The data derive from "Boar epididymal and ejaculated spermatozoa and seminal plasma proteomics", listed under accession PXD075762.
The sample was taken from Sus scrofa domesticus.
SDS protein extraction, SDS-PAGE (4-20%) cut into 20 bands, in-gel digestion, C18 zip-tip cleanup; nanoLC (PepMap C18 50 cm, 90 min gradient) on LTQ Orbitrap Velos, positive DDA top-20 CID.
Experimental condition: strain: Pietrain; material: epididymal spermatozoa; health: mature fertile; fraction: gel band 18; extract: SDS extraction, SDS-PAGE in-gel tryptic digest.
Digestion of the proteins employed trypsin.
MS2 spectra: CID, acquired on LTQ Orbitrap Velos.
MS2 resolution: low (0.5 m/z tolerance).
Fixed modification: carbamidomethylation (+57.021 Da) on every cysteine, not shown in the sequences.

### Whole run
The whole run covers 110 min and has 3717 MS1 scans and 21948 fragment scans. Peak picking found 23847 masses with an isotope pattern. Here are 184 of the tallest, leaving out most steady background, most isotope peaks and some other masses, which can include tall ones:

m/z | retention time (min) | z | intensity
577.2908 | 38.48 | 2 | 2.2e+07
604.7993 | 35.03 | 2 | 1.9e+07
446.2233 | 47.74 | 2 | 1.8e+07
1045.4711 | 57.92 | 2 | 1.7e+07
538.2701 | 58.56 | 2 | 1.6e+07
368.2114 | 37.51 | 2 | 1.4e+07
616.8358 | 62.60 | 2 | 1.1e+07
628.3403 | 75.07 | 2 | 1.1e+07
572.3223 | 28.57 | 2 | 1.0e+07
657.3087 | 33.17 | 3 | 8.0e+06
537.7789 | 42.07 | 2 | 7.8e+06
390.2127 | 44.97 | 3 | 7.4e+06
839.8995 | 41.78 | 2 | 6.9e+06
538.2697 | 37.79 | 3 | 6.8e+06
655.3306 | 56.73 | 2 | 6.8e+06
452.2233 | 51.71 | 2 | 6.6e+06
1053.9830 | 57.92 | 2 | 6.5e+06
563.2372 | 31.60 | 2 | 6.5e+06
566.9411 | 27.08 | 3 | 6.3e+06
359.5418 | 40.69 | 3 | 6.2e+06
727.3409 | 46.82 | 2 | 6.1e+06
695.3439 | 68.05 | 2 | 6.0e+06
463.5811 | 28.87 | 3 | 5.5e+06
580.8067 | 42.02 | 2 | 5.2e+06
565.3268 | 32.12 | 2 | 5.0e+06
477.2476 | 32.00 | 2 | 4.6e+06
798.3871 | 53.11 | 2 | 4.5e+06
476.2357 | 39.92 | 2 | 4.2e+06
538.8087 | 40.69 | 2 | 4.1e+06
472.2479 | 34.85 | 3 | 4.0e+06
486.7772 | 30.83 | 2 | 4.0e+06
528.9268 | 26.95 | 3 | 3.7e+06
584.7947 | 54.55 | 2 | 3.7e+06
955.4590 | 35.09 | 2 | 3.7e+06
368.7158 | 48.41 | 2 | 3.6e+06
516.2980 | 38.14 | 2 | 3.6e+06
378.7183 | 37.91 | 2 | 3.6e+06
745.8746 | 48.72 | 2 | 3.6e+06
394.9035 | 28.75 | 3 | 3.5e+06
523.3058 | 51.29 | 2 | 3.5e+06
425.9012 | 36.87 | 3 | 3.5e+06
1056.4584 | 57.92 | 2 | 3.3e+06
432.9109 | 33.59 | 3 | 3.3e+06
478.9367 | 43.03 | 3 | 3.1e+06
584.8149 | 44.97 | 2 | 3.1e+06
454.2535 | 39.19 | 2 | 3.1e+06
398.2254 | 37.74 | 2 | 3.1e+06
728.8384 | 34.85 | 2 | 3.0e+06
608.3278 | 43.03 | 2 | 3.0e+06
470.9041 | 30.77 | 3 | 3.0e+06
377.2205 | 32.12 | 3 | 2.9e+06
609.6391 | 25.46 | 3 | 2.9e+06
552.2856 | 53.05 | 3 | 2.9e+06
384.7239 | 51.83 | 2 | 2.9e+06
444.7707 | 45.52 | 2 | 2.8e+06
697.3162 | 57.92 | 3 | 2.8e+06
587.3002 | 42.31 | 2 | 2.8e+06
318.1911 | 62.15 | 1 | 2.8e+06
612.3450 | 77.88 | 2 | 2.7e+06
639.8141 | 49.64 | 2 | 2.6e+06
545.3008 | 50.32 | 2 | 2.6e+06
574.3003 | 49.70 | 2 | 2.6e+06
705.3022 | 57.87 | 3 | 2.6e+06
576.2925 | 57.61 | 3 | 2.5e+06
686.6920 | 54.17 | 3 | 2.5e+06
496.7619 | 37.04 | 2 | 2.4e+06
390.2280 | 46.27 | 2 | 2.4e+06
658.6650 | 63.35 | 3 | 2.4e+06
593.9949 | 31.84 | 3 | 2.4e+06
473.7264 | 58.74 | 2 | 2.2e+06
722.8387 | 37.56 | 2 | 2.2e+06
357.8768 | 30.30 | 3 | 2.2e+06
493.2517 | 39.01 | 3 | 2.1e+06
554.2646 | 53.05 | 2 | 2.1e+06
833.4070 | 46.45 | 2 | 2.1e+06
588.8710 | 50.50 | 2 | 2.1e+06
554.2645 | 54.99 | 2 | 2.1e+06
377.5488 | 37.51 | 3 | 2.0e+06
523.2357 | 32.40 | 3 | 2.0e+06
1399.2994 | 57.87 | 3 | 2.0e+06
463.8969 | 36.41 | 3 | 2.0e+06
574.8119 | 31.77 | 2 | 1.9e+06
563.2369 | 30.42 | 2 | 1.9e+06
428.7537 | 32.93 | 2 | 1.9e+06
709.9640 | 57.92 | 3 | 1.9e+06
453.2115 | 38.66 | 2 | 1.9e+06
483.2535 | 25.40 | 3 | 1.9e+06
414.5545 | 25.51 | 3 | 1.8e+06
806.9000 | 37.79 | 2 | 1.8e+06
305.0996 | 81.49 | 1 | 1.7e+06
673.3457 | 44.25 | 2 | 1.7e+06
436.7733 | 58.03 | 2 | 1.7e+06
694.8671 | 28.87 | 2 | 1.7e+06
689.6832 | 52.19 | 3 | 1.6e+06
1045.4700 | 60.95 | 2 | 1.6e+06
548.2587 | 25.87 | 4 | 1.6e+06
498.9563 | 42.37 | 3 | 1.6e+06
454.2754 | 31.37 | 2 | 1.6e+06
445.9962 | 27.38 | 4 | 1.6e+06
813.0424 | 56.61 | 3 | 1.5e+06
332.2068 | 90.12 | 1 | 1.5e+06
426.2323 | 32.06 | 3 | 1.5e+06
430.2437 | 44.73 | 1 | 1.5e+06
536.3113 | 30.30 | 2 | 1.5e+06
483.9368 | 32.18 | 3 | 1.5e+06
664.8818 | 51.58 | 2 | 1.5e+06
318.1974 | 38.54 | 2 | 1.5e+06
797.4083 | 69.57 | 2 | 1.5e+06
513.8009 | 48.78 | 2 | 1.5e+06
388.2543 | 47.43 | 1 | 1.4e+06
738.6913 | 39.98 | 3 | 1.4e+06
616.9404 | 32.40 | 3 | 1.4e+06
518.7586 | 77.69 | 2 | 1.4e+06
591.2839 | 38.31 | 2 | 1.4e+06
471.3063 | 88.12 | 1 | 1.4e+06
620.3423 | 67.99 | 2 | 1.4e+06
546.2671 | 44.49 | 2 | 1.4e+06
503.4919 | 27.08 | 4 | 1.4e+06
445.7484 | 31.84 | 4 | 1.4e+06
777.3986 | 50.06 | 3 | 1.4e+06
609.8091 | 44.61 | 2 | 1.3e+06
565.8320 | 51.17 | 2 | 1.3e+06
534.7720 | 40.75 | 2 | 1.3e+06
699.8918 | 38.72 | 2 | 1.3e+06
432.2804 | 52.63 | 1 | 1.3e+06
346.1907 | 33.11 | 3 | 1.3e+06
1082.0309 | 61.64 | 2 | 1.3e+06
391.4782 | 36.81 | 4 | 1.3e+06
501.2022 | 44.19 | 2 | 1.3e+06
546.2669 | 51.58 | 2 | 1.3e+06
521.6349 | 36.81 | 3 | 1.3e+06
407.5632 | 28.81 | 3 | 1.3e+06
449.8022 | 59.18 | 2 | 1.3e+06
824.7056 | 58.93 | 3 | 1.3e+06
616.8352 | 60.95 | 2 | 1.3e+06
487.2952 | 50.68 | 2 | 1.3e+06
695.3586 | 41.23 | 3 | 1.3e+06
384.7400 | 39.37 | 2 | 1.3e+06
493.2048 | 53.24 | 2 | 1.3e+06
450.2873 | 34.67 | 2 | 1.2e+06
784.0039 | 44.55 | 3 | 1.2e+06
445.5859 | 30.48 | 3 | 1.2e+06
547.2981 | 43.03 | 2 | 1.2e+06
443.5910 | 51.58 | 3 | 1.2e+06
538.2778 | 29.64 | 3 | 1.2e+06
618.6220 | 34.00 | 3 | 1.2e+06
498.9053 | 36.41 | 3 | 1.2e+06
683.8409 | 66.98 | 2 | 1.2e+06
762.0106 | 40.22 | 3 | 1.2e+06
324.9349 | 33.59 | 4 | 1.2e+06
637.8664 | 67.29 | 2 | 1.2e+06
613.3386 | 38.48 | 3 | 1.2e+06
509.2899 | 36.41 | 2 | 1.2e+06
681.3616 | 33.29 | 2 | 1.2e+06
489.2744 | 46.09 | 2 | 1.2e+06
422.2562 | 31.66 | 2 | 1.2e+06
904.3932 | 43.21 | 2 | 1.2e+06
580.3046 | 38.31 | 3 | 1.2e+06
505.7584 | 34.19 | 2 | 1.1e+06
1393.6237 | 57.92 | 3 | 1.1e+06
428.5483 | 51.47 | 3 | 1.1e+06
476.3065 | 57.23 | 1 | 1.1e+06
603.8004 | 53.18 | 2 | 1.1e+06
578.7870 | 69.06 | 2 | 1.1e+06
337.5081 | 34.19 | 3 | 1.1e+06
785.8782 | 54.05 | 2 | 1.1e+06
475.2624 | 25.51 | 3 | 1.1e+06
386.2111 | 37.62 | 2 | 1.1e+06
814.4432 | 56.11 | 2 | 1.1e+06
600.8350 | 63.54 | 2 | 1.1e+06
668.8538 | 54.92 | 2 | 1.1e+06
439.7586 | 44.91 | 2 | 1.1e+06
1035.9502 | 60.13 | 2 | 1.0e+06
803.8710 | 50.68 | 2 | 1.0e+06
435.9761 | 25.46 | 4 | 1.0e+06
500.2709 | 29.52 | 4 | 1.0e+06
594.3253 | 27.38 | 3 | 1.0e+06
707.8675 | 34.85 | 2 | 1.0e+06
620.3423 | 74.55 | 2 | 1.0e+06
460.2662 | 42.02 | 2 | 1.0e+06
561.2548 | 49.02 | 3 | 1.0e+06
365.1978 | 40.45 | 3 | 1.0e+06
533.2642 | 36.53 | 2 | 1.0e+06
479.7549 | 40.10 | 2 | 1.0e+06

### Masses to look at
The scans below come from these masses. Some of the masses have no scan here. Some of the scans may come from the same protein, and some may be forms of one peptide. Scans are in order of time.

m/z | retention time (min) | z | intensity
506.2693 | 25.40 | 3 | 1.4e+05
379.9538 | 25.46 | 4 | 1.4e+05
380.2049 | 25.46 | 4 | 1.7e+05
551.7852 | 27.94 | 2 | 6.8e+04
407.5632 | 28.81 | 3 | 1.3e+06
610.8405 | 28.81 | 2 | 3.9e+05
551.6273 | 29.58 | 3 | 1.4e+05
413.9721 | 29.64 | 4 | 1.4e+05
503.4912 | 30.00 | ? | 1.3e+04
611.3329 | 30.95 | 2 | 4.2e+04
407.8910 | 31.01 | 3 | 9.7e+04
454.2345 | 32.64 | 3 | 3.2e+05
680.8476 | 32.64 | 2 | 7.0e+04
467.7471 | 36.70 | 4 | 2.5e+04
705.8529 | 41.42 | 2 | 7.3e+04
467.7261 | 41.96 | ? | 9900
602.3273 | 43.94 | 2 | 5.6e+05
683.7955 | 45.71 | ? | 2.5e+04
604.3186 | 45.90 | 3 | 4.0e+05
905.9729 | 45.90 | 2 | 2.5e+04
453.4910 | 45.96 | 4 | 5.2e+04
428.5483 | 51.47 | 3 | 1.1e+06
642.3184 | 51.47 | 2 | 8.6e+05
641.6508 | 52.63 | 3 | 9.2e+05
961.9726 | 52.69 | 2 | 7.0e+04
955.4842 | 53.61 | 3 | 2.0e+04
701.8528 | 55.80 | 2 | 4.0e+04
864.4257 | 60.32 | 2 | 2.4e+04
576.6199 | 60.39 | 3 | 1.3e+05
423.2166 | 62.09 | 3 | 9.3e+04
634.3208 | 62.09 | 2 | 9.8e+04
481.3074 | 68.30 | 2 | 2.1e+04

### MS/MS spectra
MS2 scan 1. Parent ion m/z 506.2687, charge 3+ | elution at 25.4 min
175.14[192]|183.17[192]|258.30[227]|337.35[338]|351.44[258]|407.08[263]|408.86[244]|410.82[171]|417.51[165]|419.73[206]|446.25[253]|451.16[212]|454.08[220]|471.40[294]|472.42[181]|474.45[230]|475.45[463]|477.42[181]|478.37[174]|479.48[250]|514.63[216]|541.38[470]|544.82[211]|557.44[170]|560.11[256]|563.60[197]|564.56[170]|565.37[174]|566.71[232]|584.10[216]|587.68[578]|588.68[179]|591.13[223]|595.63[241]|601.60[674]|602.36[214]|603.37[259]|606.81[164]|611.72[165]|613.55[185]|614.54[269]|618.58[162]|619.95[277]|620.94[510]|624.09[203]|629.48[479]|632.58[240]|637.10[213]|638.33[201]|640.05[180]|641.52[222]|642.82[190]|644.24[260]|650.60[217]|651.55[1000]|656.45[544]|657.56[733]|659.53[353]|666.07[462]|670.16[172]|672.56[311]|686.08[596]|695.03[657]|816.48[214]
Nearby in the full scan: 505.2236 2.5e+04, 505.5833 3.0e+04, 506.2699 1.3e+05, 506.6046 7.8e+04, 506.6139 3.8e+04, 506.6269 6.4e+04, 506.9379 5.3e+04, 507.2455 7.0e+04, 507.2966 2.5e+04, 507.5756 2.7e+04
Fragment assignments:
- 651.55: y11 2+
- 686.08: b12 2+
- 587.68: y10 2+
- 656.45: y6
- 629.48: b11 2+
- 541.38: y5
- 351.44: b6 2+
- 408.86: y7 2+
- 816.48: y7
Matches:
* SKKFPLCDGSHIK [secure]

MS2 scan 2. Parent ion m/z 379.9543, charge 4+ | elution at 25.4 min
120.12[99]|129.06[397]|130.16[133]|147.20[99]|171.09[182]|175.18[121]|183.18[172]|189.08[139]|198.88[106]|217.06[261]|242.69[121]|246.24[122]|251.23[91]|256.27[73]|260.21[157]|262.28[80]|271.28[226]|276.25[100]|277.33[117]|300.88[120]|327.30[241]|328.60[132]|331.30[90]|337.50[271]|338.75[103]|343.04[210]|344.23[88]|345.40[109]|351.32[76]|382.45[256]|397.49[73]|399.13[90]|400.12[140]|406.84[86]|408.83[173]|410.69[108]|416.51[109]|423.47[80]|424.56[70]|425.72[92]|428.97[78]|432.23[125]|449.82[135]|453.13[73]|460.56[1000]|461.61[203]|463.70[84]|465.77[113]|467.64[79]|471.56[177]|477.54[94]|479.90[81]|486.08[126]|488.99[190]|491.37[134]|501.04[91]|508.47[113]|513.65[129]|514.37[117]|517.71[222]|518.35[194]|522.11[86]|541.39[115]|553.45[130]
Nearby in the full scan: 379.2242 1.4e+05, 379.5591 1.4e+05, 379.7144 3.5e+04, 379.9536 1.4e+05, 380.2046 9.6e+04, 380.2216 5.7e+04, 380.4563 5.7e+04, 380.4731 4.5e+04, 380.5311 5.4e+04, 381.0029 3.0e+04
Same neutral mass as scan 1, at another charge and at about the same time. The peaks in common include that scan's b6 2+, y5 and y7 2+.
Fragment assignments:
- 129.06: y1-H2O
- 488.99: b8 2+
- 408.83: y7 2+
- 260.21: y2
- 491.37: b4
- 541.39: y5
- 120.12: Imm-F
- 147.20: y1
- 351.32: b6 2+
- 397.49: y3
Matches:
* SKKFPLCDGSHIK [secure]

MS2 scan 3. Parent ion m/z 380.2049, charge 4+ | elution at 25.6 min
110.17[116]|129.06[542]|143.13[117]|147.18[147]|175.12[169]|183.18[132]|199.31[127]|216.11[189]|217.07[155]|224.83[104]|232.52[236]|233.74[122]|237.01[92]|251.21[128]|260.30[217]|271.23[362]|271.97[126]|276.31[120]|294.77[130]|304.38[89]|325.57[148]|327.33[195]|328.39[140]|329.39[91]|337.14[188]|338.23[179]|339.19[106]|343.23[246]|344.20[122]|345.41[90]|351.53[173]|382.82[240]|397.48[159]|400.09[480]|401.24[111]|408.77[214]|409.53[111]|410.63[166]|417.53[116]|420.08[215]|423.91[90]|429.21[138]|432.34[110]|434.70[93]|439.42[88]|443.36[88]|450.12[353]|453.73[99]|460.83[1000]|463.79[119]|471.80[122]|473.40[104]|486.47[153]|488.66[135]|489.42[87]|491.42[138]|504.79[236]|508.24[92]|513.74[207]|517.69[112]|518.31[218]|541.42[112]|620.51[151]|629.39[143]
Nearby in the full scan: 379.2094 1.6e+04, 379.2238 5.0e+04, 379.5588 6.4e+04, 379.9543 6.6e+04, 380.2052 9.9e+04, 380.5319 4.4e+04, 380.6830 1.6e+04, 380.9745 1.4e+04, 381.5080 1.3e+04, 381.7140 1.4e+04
Fragment assignments:
- 129.06: y1-H2O
- 271.23: y5 2+
- 260.30: y2
- 408.77: y7 2+
- 216.11: b2
- 351.53: b6 2+
- 397.48: y3
- 147.18: y1
- 629.39: b11 2+
- 491.42: b4
- 110.17: Imm-H
- 541.42: y5
Matches:
* SKKFPLCDGSHIK selected as M+1 [secure]

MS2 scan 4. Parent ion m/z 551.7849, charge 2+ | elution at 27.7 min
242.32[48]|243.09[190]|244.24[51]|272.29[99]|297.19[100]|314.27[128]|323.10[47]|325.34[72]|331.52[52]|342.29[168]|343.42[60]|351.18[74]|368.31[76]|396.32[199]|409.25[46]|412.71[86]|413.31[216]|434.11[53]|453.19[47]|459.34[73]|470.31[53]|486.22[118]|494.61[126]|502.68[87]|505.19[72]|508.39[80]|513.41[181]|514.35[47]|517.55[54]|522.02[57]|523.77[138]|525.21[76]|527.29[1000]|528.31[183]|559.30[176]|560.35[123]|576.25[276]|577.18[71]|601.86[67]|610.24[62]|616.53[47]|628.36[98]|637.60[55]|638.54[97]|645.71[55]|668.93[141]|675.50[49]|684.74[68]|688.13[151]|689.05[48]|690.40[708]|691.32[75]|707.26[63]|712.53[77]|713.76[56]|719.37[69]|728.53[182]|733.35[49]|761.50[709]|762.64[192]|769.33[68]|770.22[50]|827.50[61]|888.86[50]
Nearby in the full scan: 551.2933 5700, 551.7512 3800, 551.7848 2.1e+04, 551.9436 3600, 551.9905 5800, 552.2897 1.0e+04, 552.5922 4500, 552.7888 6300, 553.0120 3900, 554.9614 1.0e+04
Fragment assignments:
- 527.29: y5
- 761.50: y7
- 690.40: y6
- 576.25: b6
- 413.31: b5
- 396.32: b5-NH3
- 762.64: y7 13C
- 243.09: b3
- 528.31: y5 13C
- 559.30: b6-NH3
- 342.29: b4
- 314.27: a4
- 272.29: y2
- 691.32: y6 13C
- 577.18: b6 13C
Matches:
* AGNVAYPSAPR [secure]

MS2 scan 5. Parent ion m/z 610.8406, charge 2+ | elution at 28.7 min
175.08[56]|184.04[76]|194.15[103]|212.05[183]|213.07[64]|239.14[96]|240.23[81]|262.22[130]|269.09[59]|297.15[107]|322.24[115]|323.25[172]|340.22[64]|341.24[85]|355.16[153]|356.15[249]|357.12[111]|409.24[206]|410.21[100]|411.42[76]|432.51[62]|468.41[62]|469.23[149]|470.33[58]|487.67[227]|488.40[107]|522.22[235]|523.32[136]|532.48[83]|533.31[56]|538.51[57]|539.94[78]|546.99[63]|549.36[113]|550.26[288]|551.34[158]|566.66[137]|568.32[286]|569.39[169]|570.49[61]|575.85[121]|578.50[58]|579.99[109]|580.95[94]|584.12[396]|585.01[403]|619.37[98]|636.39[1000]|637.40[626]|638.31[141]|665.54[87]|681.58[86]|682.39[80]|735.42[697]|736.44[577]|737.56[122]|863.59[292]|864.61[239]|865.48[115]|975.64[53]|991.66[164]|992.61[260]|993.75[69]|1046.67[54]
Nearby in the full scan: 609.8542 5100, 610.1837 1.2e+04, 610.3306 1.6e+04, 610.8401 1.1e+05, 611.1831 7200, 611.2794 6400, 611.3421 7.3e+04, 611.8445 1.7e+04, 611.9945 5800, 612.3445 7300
Fragment assignments:
- 636.39: y5
- 735.42: y6
- 863.59: y7
- 568.32: b5-NH3
- 522.22: y4
- 409.24: y3
- 212.05: b2-H2O
- 991.66: y8
- 469.23: b4-NH3
- 262.22: y2
- 619.37: y5-NH3
- 341.24: b3-NH3
- 340.22: b3-H2O
- 546.99: y9 2+
- 432.51: y7 2+
- 468.41: b4-H2O
- 470.33: b4-NH3 13C
- 175.08: y1
- 1046.67: b9
Matches:
* QTQKVNLFSR [secure]

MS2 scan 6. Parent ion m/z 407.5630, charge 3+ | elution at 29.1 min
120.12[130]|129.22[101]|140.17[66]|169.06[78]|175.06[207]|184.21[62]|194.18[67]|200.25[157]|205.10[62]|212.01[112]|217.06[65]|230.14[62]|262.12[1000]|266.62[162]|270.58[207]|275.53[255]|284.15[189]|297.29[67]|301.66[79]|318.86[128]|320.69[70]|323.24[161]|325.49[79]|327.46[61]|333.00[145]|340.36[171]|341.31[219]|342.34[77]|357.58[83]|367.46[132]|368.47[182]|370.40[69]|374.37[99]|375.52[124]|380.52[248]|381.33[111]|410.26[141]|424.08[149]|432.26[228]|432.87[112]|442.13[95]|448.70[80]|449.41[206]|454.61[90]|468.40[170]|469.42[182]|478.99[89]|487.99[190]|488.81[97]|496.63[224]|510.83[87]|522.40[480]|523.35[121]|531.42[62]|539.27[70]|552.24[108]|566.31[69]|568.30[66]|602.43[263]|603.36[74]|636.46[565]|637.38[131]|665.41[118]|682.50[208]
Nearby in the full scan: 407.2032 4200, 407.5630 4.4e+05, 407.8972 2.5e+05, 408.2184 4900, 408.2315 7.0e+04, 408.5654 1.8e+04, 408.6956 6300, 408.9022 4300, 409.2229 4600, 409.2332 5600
The same neutral mass as scan 5, in a different charge state and at about the same time. Recurring here: that scan's y1, y2, y4, y5 and y7 2+.
Fragment assignments:
- 262.12: y2
- 636.46: y5
- 522.40: y4
- 432.26: y7 2+
- 496.63: y8 2+
- 175.06: y1
- 368.47: y6 2+
- 637.38: y5 13C
- 120.12: Imm-F
- 318.86: y5 2+
- 523.35: y4 13C
- 568.30: b5-NH3
- 205.10: y3 2+
- 230.14: b2
Matches:
* QTQKVNLFSR [secure]

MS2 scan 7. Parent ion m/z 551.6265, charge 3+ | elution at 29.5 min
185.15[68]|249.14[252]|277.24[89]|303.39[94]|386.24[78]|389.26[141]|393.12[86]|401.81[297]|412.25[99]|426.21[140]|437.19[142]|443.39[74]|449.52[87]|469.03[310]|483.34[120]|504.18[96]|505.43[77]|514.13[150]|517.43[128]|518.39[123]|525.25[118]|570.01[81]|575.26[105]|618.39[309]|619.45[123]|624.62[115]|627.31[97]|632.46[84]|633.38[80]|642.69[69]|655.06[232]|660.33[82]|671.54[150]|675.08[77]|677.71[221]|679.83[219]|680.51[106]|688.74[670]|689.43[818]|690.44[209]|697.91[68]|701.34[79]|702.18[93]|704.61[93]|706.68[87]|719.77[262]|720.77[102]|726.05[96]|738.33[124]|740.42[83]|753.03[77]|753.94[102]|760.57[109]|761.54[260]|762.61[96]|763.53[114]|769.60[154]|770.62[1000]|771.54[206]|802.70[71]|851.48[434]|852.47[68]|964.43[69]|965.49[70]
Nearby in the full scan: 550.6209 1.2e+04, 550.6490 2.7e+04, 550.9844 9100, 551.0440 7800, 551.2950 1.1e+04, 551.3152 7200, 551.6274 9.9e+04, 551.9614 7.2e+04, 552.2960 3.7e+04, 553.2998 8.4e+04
Fragment assignments:
- 770.62: y12 2+
- 689.43: y6 or b11 2+
- 688.74: y11 2+
- 851.48: b6
- 618.39: y5
- 401.81: y7 2+
- 249.14: a2
- 389.26: y3
- 426.21: b6 2+
- 517.43: y4
- 619.45: y5 13C
- 753.94: b12 2+
- 277.24: b2
- 802.70: y7
- 964.43: b7
- 852.47: b6 13C
Matches:
* IYERCELATKLEK [secure]

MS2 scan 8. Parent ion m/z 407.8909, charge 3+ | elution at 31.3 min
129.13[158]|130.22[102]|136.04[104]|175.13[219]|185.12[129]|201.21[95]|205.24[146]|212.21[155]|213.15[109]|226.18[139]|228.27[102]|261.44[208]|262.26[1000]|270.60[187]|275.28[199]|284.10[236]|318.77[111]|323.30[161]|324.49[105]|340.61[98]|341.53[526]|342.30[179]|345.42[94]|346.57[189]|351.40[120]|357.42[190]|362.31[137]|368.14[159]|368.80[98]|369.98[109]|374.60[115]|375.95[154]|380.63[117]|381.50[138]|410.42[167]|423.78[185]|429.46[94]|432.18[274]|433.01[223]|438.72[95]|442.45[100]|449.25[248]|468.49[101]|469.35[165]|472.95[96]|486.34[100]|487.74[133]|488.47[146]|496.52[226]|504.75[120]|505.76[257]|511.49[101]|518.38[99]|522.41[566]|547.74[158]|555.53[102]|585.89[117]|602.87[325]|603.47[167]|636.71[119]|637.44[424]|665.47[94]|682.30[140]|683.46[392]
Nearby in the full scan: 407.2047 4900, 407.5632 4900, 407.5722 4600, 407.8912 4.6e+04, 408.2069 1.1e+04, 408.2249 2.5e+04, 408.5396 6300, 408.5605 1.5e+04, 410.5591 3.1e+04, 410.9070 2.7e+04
Relative to scan 6, this peptide measures about 0.98 Da heavier. Recurring here: scan 6's y1, y2, y4 and y6 2+.
Fragment assignments:
- 262.26: y2
- 522.41: y4
- 637.44: y5
- 175.13: y1
- 212.21: b2-H2O
- 486.34: b4
- 368.80: y6 2+
Matches:
* QTQKVN[Deamidated]LFSR [probable]
* QTQ[Deamidated]KVNLFSR [outside chance]
The peaks do not settle the modification site.

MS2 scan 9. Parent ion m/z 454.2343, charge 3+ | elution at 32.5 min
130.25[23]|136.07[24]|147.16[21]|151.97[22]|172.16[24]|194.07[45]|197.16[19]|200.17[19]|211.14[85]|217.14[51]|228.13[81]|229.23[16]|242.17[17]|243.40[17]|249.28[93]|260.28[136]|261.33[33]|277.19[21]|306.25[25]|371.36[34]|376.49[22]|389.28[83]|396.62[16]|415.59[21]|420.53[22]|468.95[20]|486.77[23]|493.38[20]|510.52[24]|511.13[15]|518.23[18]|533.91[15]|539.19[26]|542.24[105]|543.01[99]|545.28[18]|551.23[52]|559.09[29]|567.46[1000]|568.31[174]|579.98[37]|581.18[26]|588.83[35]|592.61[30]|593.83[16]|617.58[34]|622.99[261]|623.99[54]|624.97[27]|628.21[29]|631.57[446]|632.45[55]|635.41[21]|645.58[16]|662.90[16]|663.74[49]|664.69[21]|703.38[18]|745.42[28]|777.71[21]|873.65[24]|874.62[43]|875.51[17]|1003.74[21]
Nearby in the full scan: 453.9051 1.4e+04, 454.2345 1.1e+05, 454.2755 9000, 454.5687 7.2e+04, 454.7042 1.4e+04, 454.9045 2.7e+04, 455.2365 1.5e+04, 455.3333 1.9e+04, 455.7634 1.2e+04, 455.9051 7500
Fragment assignments:
- 567.46: y9 2+
- 631.57: y10 2+
- 260.28: y2
- 542.24: b9-H2O 2+
- 211.14: b2-NH3
- 389.28: y3
- 228.13: b2
- 551.23: b9 2+
- 371.36: y3-H2O
- 306.25: b5 2+
- 510.52: y8 2+
- 486.77: b8 2+
- 635.41: y5
- 147.16: y1
Matches:
* VQNIRDMDELK [secure]

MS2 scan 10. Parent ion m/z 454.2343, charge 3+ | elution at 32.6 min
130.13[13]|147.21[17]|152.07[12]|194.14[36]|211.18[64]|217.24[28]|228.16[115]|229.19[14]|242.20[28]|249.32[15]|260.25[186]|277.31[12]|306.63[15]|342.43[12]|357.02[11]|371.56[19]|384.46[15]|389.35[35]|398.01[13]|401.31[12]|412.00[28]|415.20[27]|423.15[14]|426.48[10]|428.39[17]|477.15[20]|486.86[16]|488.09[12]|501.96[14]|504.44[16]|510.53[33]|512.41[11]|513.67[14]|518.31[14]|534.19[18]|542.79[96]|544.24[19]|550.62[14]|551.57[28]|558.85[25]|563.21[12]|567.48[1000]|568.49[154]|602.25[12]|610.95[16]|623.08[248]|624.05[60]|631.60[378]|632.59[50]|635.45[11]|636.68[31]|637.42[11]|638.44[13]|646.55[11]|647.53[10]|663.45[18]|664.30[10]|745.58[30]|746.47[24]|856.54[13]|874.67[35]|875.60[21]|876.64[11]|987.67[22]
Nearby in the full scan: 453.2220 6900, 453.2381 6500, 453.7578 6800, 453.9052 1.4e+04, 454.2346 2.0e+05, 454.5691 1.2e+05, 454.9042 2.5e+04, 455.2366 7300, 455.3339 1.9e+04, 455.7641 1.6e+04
The same precursor as scan 9 and at about the same time. Shared peaks include scan 9's b2, b9 2+, y2, y3, y8 2+, y9 2+ and y10 2+.
Fragment assignments:
- 567.48: y9 2+
- 631.60: y10 2+
- 260.25: y2
- 228.16: b2
- 211.18: b2-NH3
- 389.35: y3
- 510.53: y8 2+
- 242.20: y2-H2O
- 551.57: b9 2+
Matches:
* VQNIRDMDELK [secure]

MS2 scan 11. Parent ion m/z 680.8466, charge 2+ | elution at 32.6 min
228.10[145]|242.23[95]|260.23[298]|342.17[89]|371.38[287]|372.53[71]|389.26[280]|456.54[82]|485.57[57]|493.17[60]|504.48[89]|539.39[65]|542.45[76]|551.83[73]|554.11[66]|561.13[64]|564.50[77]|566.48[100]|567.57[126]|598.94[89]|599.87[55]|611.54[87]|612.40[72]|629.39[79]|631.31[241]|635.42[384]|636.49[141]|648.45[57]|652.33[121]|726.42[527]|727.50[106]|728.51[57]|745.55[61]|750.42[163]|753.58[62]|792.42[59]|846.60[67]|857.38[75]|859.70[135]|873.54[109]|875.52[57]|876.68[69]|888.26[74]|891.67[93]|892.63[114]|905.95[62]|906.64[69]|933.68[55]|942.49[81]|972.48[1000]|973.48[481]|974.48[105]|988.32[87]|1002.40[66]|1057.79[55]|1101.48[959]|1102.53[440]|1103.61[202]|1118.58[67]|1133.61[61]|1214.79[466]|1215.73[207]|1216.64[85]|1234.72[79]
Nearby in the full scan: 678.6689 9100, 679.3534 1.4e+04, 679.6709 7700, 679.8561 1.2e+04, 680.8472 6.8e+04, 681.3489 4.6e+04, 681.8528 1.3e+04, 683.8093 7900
Same neutral mass as scan 9, at another charge and at about the same time. The peaks in common include that scan's b2, y2, y3, y5, y9 2+ and y10 2+.
Fragment assignments:
- 972.48: b8
- 1101.48: b9
- 726.42: b6
- 973.48: b8 13C
- 1214.79: b10
- 1102.53: b9 13C
- 635.42: y5
- 260.23: y2
- 389.26: y3
- 631.31: y10 2+
- 1215.73: b10 13C
- 750.42: y6
- 228.10: b2
- 636.49: y5 13C
- 567.57: y9 2+
- 727.50: b6 13C
- 242.23: y2-H2O
- 342.17: b3
- 504.48: y4
- 857.38: b7
- 1133.61: y9
Matches:
* VQNIRDMDELK [secure]

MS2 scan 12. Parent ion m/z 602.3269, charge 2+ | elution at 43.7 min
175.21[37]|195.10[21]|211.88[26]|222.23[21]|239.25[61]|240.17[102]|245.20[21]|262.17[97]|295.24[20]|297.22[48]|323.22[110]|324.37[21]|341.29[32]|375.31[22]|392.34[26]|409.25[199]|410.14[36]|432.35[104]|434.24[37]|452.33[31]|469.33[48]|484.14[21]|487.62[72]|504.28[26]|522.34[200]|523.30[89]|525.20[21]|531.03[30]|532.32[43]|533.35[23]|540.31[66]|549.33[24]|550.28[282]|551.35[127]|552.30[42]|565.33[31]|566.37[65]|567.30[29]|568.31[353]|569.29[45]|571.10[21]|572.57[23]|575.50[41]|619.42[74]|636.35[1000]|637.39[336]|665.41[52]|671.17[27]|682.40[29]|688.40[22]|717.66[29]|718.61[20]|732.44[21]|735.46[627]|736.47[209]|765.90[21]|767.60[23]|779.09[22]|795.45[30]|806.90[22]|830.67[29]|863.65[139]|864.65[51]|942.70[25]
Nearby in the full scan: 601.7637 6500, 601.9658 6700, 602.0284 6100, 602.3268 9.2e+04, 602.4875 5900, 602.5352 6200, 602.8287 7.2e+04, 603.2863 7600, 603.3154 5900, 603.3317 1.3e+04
Relative to scan 5, this peptide measures about 17.03 Da lighter. The peaks in common include scan 5's y1, y2, y3, y4, y5, y6, y7 and y7 2+.
Fragment assignments:
- 636.35: y5
- 735.46: y6
- 568.31: b5
- 637.39: y5 13C
- 550.28: b5-H2O
- 736.47: y6 13C
- 522.34: y4
- 409.25: y3
- 863.65: y7
- 323.22: b3-H2O
- 432.35: y7 2+
- 262.17: y2
- 523.30: y4 13C
- 619.42: y5-NH3
- 540.31: a5
- 665.41: b6-NH3
- 864.65: y7 13C
- 469.33: b4
- 569.29: b5 13C
- 175.21: y1
- 410.14: y3 13C
- 341.29: b3
- 452.33: b4-NH3
- 795.45: b7
- 682.40: b6
- 504.28: y4-H2O
- 195.10: b2-H2O
- 245.20: y2-NH3
Matches:
* [Gln->pyro-Glu]-QTQKVNLFSR [secure]

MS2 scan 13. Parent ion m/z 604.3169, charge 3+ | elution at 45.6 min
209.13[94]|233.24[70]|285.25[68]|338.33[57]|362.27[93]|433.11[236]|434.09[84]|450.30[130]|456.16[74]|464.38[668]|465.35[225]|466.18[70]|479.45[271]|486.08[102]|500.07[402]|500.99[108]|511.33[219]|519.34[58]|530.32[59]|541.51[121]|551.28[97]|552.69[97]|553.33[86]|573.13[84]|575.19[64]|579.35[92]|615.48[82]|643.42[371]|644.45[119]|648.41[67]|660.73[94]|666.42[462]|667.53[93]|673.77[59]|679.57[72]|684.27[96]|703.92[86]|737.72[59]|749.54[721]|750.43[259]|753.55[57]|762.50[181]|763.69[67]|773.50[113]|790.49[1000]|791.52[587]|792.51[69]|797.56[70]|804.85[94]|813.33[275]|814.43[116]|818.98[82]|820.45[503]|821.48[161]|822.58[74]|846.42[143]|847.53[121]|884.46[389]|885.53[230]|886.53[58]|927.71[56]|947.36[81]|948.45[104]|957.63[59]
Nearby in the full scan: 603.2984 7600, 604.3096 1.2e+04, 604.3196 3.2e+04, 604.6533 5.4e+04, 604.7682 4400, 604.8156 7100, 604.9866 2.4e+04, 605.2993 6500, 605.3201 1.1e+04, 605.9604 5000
Fragment assignments:
- 790.49: b6
- 464.38: b7 2+
- 791.52: b6 13C
- 666.42: y5
- 500.07: b8 2+
- 884.46: y7
- 643.42: b5
- 813.33: y6
- 885.53: y7 13C
- 511.33: y8 2+
- 762.50: a6 or y12-H2O 2+
- 644.45: b5 13C
- 814.43: y6 13C
- 773.50: b6-NH3
- 667.53: y5 13C
- 579.35: y4
- 818.98: b13 2+ or y13-H2O 2+
- 648.41: y5-H2O
- 530.32: b4
- 338.33: y2
Matches:
* RIYPLFHAM[Oxidation]SLQYR [secure]

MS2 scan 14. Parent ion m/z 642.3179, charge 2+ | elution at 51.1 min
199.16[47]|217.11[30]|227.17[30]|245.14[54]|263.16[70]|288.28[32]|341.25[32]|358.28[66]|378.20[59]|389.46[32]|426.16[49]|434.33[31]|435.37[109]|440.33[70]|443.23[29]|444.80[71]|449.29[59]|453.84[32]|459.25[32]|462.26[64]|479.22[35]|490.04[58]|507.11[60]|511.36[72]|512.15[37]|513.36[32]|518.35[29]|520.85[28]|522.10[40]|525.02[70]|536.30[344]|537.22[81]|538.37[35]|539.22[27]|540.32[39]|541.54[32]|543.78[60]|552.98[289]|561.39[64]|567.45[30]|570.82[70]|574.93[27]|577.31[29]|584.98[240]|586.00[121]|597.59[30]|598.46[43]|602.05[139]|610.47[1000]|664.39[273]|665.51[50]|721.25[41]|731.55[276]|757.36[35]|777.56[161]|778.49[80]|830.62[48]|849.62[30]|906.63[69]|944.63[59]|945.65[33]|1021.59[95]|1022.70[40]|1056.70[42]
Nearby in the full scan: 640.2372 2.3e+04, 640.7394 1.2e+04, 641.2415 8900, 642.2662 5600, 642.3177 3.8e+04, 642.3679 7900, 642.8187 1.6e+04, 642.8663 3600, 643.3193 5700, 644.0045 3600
Fragment assignments:
- 536.30: y4
- 664.39: y5
- 584.98: y9 2+
- 777.56: y6
- 435.37: y3
- 1021.59: y8
- 537.22: y4 13C
- 778.49: y6 13C
- 263.16: b2
- 906.63: y7
- 507.11: b4
- 378.20: b3
- 245.14: b2-H2O
- 665.51: y5 13C
- 1022.70: y8 13C
- 479.22: a4
- 288.28: y2
- 518.35: y4-H2O
Matches:
* DM[Oxidation]DELKTFLR [secure]

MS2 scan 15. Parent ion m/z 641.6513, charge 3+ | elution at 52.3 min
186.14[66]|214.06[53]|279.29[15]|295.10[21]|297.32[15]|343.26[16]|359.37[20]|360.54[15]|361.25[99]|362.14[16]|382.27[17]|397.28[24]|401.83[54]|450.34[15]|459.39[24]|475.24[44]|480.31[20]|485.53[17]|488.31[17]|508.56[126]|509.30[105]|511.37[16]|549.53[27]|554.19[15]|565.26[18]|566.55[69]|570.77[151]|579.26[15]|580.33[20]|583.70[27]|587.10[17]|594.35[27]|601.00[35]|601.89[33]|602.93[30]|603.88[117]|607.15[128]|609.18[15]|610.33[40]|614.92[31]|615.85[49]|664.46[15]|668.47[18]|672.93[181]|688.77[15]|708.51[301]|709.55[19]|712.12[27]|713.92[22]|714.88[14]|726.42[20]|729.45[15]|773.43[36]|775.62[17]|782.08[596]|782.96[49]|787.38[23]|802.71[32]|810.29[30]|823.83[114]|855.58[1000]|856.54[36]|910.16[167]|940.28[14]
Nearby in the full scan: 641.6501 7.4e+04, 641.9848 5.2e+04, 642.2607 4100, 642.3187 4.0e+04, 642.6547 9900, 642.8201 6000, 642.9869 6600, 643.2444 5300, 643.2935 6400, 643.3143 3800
Fragment assignments:
- 855.58: y15 2+
- 782.08: y14 2+
- 708.51: y13 2+
- 672.93: y12 2+
- 570.77: y15 3+
- 607.15: y11-H2O 2+
- 508.56: b4
- 603.88: y16 3+
- 361.25: b3
- 566.55: y10 2+
- 401.83: y7 2+
- 802.71: y7
- 459.39: y8 2+
- 359.37: y3
- 362.14: b3 13C
Matches:
* NVM[Oxidation]FANVDVDSARELAR [secure]

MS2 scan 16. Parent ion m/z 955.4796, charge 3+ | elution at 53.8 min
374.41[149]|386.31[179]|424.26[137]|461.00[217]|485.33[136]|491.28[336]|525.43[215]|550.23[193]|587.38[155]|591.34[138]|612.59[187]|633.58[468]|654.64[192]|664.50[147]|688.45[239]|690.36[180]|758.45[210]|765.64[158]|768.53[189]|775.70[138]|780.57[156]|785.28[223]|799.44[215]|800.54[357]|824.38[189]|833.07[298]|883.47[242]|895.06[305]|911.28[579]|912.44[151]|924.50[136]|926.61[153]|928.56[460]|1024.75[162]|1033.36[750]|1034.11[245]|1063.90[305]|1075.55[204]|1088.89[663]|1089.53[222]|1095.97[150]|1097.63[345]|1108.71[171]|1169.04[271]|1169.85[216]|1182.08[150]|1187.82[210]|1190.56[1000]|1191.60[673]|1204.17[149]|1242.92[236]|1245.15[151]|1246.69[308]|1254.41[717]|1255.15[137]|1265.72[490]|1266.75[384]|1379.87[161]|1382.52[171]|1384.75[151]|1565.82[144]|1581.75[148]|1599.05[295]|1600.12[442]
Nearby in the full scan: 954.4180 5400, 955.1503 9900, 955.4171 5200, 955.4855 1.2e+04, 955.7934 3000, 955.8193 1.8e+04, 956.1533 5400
Fragment assignments:
- 1190.56: y20 2+
- 1265.72: y11
- 633.58: y11 2+
- 928.56: b8-H2O
- 1600.12: b14
- 1266.75: y11 13C
- 800.54: b14 2+
- 1097.63: y19 2+
- 491.28: y4
- 799.44: b7
- 1187.82: b21 2+
- 386.31: y3-H2O
- 1024.75: y18-H2O 2+
- 926.61: y8-NH3
- 485.33: b5
Matches:
* GSLVQWQFPSKPN[Deamidated]EPPQQQPVSEQK [uncertain]
* GSLVQWQFPSKPNEPPQQQPVSEQ[Deamidated]K [outside chance]
* GSLVQWQFPSKPNEPPQQQ[Deamidated]PVSEQK [outside chance]
The peaks do not settle the modification site.

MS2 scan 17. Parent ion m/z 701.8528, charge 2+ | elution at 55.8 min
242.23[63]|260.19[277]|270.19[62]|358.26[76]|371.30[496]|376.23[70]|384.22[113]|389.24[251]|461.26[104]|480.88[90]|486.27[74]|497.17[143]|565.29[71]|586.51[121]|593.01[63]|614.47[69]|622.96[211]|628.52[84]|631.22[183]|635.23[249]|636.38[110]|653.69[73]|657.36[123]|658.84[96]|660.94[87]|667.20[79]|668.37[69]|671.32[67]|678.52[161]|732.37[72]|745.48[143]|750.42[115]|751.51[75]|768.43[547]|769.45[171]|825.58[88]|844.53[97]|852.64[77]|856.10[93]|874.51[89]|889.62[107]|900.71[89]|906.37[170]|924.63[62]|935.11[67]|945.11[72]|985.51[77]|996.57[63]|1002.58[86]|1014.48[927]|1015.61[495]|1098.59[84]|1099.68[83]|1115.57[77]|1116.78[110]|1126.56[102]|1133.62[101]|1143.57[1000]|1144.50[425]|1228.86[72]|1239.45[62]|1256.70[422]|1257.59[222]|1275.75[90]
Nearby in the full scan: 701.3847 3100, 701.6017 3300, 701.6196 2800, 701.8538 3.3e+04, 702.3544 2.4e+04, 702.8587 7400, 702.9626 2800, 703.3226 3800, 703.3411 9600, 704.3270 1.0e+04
Relative to scan 9, this peptide measures about 42.01 Da heavier. Recurring here: that scan's y2, y3 and y5. Moved by the same mass: scan 9's b2 to 270.19.
Fragment assignments:
- 1143.57: b9
- 1014.48: b8
- 768.43: b6
- 1015.61: b8 13C
- 1144.50: b9 13C
- 1256.70: b10
- 260.19: y2
- 389.24: y3
- 635.23: y5
- 1257.59: b10 13C
- 769.45: b6 13C
- 906.37: y7
- 497.17: b4
- 750.42: y6 or b6-H2O
- 384.22: b3
- 1126.56: b9-NH3
- 1133.62: y9
- 1002.58: y8-NH3
- 486.27: y4-H2O
- 732.37: y6-H2O
- 996.57: b8-H2O
- 1239.45: b10-NH3
- 270.19: b2
Matches:
* [Acetyl]-VQNIRDMDELK [secure]

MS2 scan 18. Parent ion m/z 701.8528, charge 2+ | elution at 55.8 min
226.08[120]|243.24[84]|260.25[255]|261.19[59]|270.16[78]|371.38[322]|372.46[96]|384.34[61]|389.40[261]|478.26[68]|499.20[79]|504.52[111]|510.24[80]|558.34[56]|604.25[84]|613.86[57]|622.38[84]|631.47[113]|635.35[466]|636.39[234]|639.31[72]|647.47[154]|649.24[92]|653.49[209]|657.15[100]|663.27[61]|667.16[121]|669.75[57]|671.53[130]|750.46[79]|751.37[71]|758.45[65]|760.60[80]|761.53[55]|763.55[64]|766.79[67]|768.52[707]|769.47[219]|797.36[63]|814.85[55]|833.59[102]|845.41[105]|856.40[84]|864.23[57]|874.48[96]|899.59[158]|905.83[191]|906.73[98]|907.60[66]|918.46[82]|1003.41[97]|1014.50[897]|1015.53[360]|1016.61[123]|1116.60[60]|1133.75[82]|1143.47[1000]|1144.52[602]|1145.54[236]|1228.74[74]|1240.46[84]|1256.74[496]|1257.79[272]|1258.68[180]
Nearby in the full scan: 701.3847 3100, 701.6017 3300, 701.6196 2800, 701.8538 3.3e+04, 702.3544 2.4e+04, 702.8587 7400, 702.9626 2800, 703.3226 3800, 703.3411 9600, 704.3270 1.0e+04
Same precursor as scan 17 and at about the same time. Recurring here: that scan's b6, b8, b9, b10, y2, y3, y5 and y9.
Fragment assignments:
- 1143.47: b9
- 1014.50: b8
- 768.52: b6
- 1144.52: b9 13C
- 1256.74: b10
- 635.35: y5
- 1015.53: b8 13C
- 371.38: y3-H2O
- 1257.79: b10 13C
- 389.40: y3
- 260.25: y2
- 636.39: y5 13C
- 769.47: b6 13C
- 653.49: b5
- 899.59: b7
- 631.47: y10 2+
- 504.52: y4
- 372.46: y3-H2O 13C
- 243.24: y2-NH3
- 1133.75: y9
- 270.16: b2
- 1228.74: a10
- 384.34: b3
- 1116.60: y9-NH3
- 558.34: y9-H2O 2+
Matches:
* [Acetyl]-VQNIRDMDELK [secure]

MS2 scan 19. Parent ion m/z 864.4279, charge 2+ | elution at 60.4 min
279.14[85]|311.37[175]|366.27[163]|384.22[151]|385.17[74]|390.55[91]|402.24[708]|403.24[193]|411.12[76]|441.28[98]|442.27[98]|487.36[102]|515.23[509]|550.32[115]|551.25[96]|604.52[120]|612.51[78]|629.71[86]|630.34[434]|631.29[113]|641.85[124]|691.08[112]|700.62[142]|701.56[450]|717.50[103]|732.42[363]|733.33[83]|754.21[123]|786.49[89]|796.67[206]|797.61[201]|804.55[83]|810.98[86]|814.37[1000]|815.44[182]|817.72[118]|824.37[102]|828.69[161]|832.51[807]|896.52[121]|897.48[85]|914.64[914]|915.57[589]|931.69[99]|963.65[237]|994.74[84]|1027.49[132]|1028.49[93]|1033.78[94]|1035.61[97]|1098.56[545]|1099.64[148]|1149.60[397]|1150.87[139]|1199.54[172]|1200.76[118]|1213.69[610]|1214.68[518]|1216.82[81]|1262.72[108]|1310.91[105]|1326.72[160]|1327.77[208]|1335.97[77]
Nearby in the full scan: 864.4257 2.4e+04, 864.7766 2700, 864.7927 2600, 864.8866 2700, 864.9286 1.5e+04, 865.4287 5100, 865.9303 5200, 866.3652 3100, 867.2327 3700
Fragment assignments:
- 814.37: b7
- 914.64: y7
- 402.24: b3
- 1213.69: y10
- 915.57: y7 13C
- 1098.56: y9
- 1214.68: y10 13C
- 515.23: b4
- 701.56: b6
- 630.34: b5
- 732.42: y12 2+
- 403.24: b3 13C
- 815.44: b7 13C
- 1326.72: y11
- 384.22: b3-H2O
- 1099.64: y9 13C
- 1027.49: y8
- 896.52: y7-H2O
- 631.29: b5 13C
- 487.36: a4
- 441.28: y3
- 1028.49: y8 13C
- 897.48: y7-H2O 13C
- 612.51: b5-H2O
Matches:
* TYHIN[Deamidated]AIPTFQM[Oxidation]FK [probable]
* TYHIN[Deamidated]AIP[Oxidation]TFQMFK [outside chance]
The peaks do not settle the modification site.

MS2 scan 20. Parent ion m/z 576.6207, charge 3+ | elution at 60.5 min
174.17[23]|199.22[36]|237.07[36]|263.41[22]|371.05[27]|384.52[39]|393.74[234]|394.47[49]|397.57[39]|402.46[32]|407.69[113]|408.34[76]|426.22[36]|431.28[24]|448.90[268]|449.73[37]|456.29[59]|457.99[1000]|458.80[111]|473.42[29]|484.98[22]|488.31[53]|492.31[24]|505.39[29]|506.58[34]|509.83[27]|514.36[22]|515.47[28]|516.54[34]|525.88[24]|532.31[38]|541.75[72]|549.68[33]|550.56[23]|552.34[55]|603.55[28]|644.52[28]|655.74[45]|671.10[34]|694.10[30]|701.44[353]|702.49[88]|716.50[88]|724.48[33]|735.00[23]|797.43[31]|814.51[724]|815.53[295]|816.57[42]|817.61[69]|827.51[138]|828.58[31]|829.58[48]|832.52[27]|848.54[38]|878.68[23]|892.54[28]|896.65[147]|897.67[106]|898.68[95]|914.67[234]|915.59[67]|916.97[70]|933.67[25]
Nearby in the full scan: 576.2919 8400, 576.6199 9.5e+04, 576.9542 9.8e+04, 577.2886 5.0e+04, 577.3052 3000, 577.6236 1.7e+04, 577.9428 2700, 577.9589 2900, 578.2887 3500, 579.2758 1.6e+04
The same neutral mass as scan 19, at another charge and at about the same time. Shared peaks include scan 19's b4, b6 and y7.
Fragment assignments:
- 457.99: y7 2+
- 701.44: b6
- 448.90: y7-H2O 2+
- 914.67: y7
- 896.65: y7-H2O
- 407.69: b7 2+
- 897.67: y7-H2O 13C
- 716.50: y5
- 702.49: b6 13C
- 817.61: y6
- 915.59: y7 13C
- 552.34: y4-NH3
- 644.52: b11 2+
- 515.47: b4
- 514.36: y8 2+
Matches:
* TYHIN[Deamidated]AIPTFQM[Oxidation]FK [probable]

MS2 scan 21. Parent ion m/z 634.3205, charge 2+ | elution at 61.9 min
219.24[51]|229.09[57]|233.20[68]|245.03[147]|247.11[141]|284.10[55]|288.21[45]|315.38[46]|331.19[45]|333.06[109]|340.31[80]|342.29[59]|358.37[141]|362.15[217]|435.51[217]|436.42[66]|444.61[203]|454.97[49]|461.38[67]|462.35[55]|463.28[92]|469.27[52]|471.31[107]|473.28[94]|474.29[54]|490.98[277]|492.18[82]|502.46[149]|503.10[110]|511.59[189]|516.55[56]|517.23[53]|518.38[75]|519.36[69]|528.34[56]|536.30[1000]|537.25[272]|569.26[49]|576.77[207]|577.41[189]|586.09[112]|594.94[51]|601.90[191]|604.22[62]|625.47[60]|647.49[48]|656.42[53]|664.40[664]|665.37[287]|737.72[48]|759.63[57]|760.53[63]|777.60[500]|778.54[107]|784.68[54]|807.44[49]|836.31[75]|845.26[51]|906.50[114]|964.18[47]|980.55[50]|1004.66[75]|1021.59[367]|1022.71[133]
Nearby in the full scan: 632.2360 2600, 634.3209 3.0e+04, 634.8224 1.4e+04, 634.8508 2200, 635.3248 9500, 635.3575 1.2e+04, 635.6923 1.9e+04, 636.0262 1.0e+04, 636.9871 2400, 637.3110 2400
Against scan 14, this peptide measures about 15.99 Da lighter. Shared peaks include scan 14's y2, y4, y5, y6, y7 and y8. Shifted by that mass, divided by the ion's charge: scan 14's b2 to 247.11, b3 to 362.15, y9 2+ to 576.77.
Fragment assignments:
- 536.30: y4
- 664.40: y5
- 777.60: y6
- 1021.59: y8
- 665.37: y5 13C
- 490.98: b8 2+ or b4
- 537.25: y4 13C
- 362.15: b3
- 576.77: y9 2+
- 511.59: y8 2+
- 502.46: y8-H2O 2+
- 247.11: b2
- 1022.71: y8 13C
- 906.50: y7
- 333.06: y5 2+
- 778.54: y6 13C
- 473.28: b4-H2O
- 518.38: y4-H2O
- 760.53: y6-NH3
- 604.22: b5
- 625.47: prec-H2O 2+
- 229.09: b2-H2O
- 219.24: a2
- 980.55: b8
- 647.49: y5-NH3
- 288.21: y2
Matches:
* DMDELKTFLR [secure]

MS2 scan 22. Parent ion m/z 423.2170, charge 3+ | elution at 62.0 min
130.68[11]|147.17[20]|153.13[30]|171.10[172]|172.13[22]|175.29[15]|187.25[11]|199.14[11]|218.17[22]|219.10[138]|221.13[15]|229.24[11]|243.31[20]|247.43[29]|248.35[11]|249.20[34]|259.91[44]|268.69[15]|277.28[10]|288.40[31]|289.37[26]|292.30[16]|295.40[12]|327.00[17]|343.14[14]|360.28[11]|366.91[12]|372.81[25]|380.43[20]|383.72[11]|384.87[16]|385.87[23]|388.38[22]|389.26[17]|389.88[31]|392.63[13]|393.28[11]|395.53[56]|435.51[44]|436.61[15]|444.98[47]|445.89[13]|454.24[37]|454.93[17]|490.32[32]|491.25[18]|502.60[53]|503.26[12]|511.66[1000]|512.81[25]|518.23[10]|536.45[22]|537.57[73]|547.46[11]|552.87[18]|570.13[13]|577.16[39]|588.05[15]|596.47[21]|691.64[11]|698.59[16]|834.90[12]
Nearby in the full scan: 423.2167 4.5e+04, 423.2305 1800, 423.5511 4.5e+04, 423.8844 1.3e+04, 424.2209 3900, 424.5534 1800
The same neutral mass as scan 21, in a different charge state and at about the same time. Shared peaks include scan 21's b2, y2, y4, y8 2+ and y9 2+.
Fragment assignments:
- 511.66: y8 2+
- 444.98: y7-H2O 2+
- 435.51: y3
- 577.16: y9 2+
- 454.24: y7 2+
- 288.40: y2
- 247.43: b2
- 536.45: y4
- 436.61: y3 13C
Matches:
* DMDELKTFLR [secure]

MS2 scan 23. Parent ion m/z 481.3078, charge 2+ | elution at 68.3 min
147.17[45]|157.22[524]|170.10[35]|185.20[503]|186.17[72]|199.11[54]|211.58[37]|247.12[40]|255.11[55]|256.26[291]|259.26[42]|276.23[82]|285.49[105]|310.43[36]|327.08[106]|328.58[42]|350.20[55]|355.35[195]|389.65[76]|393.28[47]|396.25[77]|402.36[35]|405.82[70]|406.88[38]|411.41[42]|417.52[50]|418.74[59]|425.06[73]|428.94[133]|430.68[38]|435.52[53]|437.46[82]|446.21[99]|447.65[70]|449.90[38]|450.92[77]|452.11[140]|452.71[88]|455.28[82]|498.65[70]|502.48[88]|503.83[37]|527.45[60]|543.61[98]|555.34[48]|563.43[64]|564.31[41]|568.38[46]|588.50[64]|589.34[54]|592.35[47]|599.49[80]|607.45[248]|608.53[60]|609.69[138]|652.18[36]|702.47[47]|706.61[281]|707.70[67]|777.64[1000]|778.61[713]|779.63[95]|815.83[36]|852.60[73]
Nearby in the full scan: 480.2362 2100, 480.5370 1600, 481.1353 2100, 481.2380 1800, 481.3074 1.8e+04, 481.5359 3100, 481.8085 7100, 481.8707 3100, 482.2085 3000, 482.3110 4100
Fragment assignments:
- 777.64: y7
- 157.22: a2
- 185.20: b2
- 256.26: b3
- 706.61: y6
- 607.45: y5
- 355.35: b4
- 446.21: y8 2+
- 502.48: b5
- 707.70: y6 13C
- 608.53: y5 13C
- 702.47: b7
- 147.17: y1
Matches:
* AIAVFSILK [secure]

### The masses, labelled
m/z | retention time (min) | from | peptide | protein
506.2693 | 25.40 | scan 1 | SKKFPLCDGSHIK | CDGSH iron-sulfur domain-containing protein 2 (A0A8D1FI88)
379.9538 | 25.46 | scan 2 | SKKFPLCDGSHIK | CDGSH iron-sulfur domain-containing protein 2 (A0A8D1FI88)
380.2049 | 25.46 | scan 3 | SKKFPLCDGSHIK selected as M+1 | CDGSH iron-sulfur domain-containing protein 2 (A0A8D1FI88)
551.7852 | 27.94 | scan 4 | AGNVAYPSAPR | CIMAP1B
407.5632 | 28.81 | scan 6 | QTQKVNLFSR | TXNDC8
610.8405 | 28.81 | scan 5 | QTQKVNLFSR | TXNDC8
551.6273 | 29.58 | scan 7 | IYERCELATKLEK | SPACA5
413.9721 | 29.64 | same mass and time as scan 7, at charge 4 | IYERCELATKLEK | SPACA5
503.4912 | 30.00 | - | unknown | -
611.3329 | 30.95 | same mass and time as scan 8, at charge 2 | QTQKVN[Deamidated]LFSR (site uncertain) | TXNDC8
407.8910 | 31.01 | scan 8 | QTQKVN[Deamidated]LFSR (site uncertain) | TXNDC8
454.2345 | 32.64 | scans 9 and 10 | VQNIRDMDELK | TXNDC8
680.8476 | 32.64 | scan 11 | VQNIRDMDELK | TXNDC8
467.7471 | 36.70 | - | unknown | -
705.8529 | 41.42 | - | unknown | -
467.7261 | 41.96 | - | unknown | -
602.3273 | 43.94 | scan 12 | [Gln->pyro-Glu]-QTQKVNLFSR | TXNDC8
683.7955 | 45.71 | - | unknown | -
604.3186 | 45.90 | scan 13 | RIYPLFHAM[Oxidation]SLQYR | TXNDC8
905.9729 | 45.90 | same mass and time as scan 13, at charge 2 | RIYPLFHAM[Oxidation]SLQYR | TXNDC8
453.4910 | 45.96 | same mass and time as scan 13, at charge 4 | RIYPLFHAM[Oxidation]SLQYR | TXNDC8
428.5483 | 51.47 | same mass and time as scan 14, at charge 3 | DM[Oxidation]DELKTFLR | TXNDC8
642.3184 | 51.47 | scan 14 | DM[Oxidation]DELKTFLR | TXNDC8
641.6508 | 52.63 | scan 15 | NVM[Oxidation]FANVDVDSARELAR | TXNDC8
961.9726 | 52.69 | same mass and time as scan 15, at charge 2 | NVM[Oxidation]FANVDVDSARELAR | TXNDC8
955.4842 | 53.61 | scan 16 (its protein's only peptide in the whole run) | GSLVQWQFPSKPN[Deamidated]EPPQQQPVSEQK (only a guess) | Uncharacterized protein (A0A8D1XW70), if the peptide is right (rests on one peptide)
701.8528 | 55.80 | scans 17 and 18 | [Acetyl]-VQNIRDMDELK | TXNDC8
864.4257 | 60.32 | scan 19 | TYHIN[Deamidated]AIPTFQM[Oxidation]FK (site uncertain) | TXNDC8
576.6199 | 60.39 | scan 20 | TYHIN[Deamidated]AIPTFQM[Oxidation]FK | TXNDC8
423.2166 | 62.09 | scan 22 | DMDELKTFLR | TXNDC8
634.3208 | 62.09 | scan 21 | DMDELKTFLR | TXNDC8
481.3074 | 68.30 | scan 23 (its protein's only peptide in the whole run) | AIAVFSILK | SPESP1 (rests on one peptide)

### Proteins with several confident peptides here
- Scans 5, 6, 8, 9, 10, 11, 12, 13, 14, 15, 17, 18, 19, 20, 21 and 22: 6 peptides of Thioredoxin domain-containing protein 8 (TXNDC8, A0A8D0J108). These scans cover residues 2-16 and 37-91 of its 127 residues.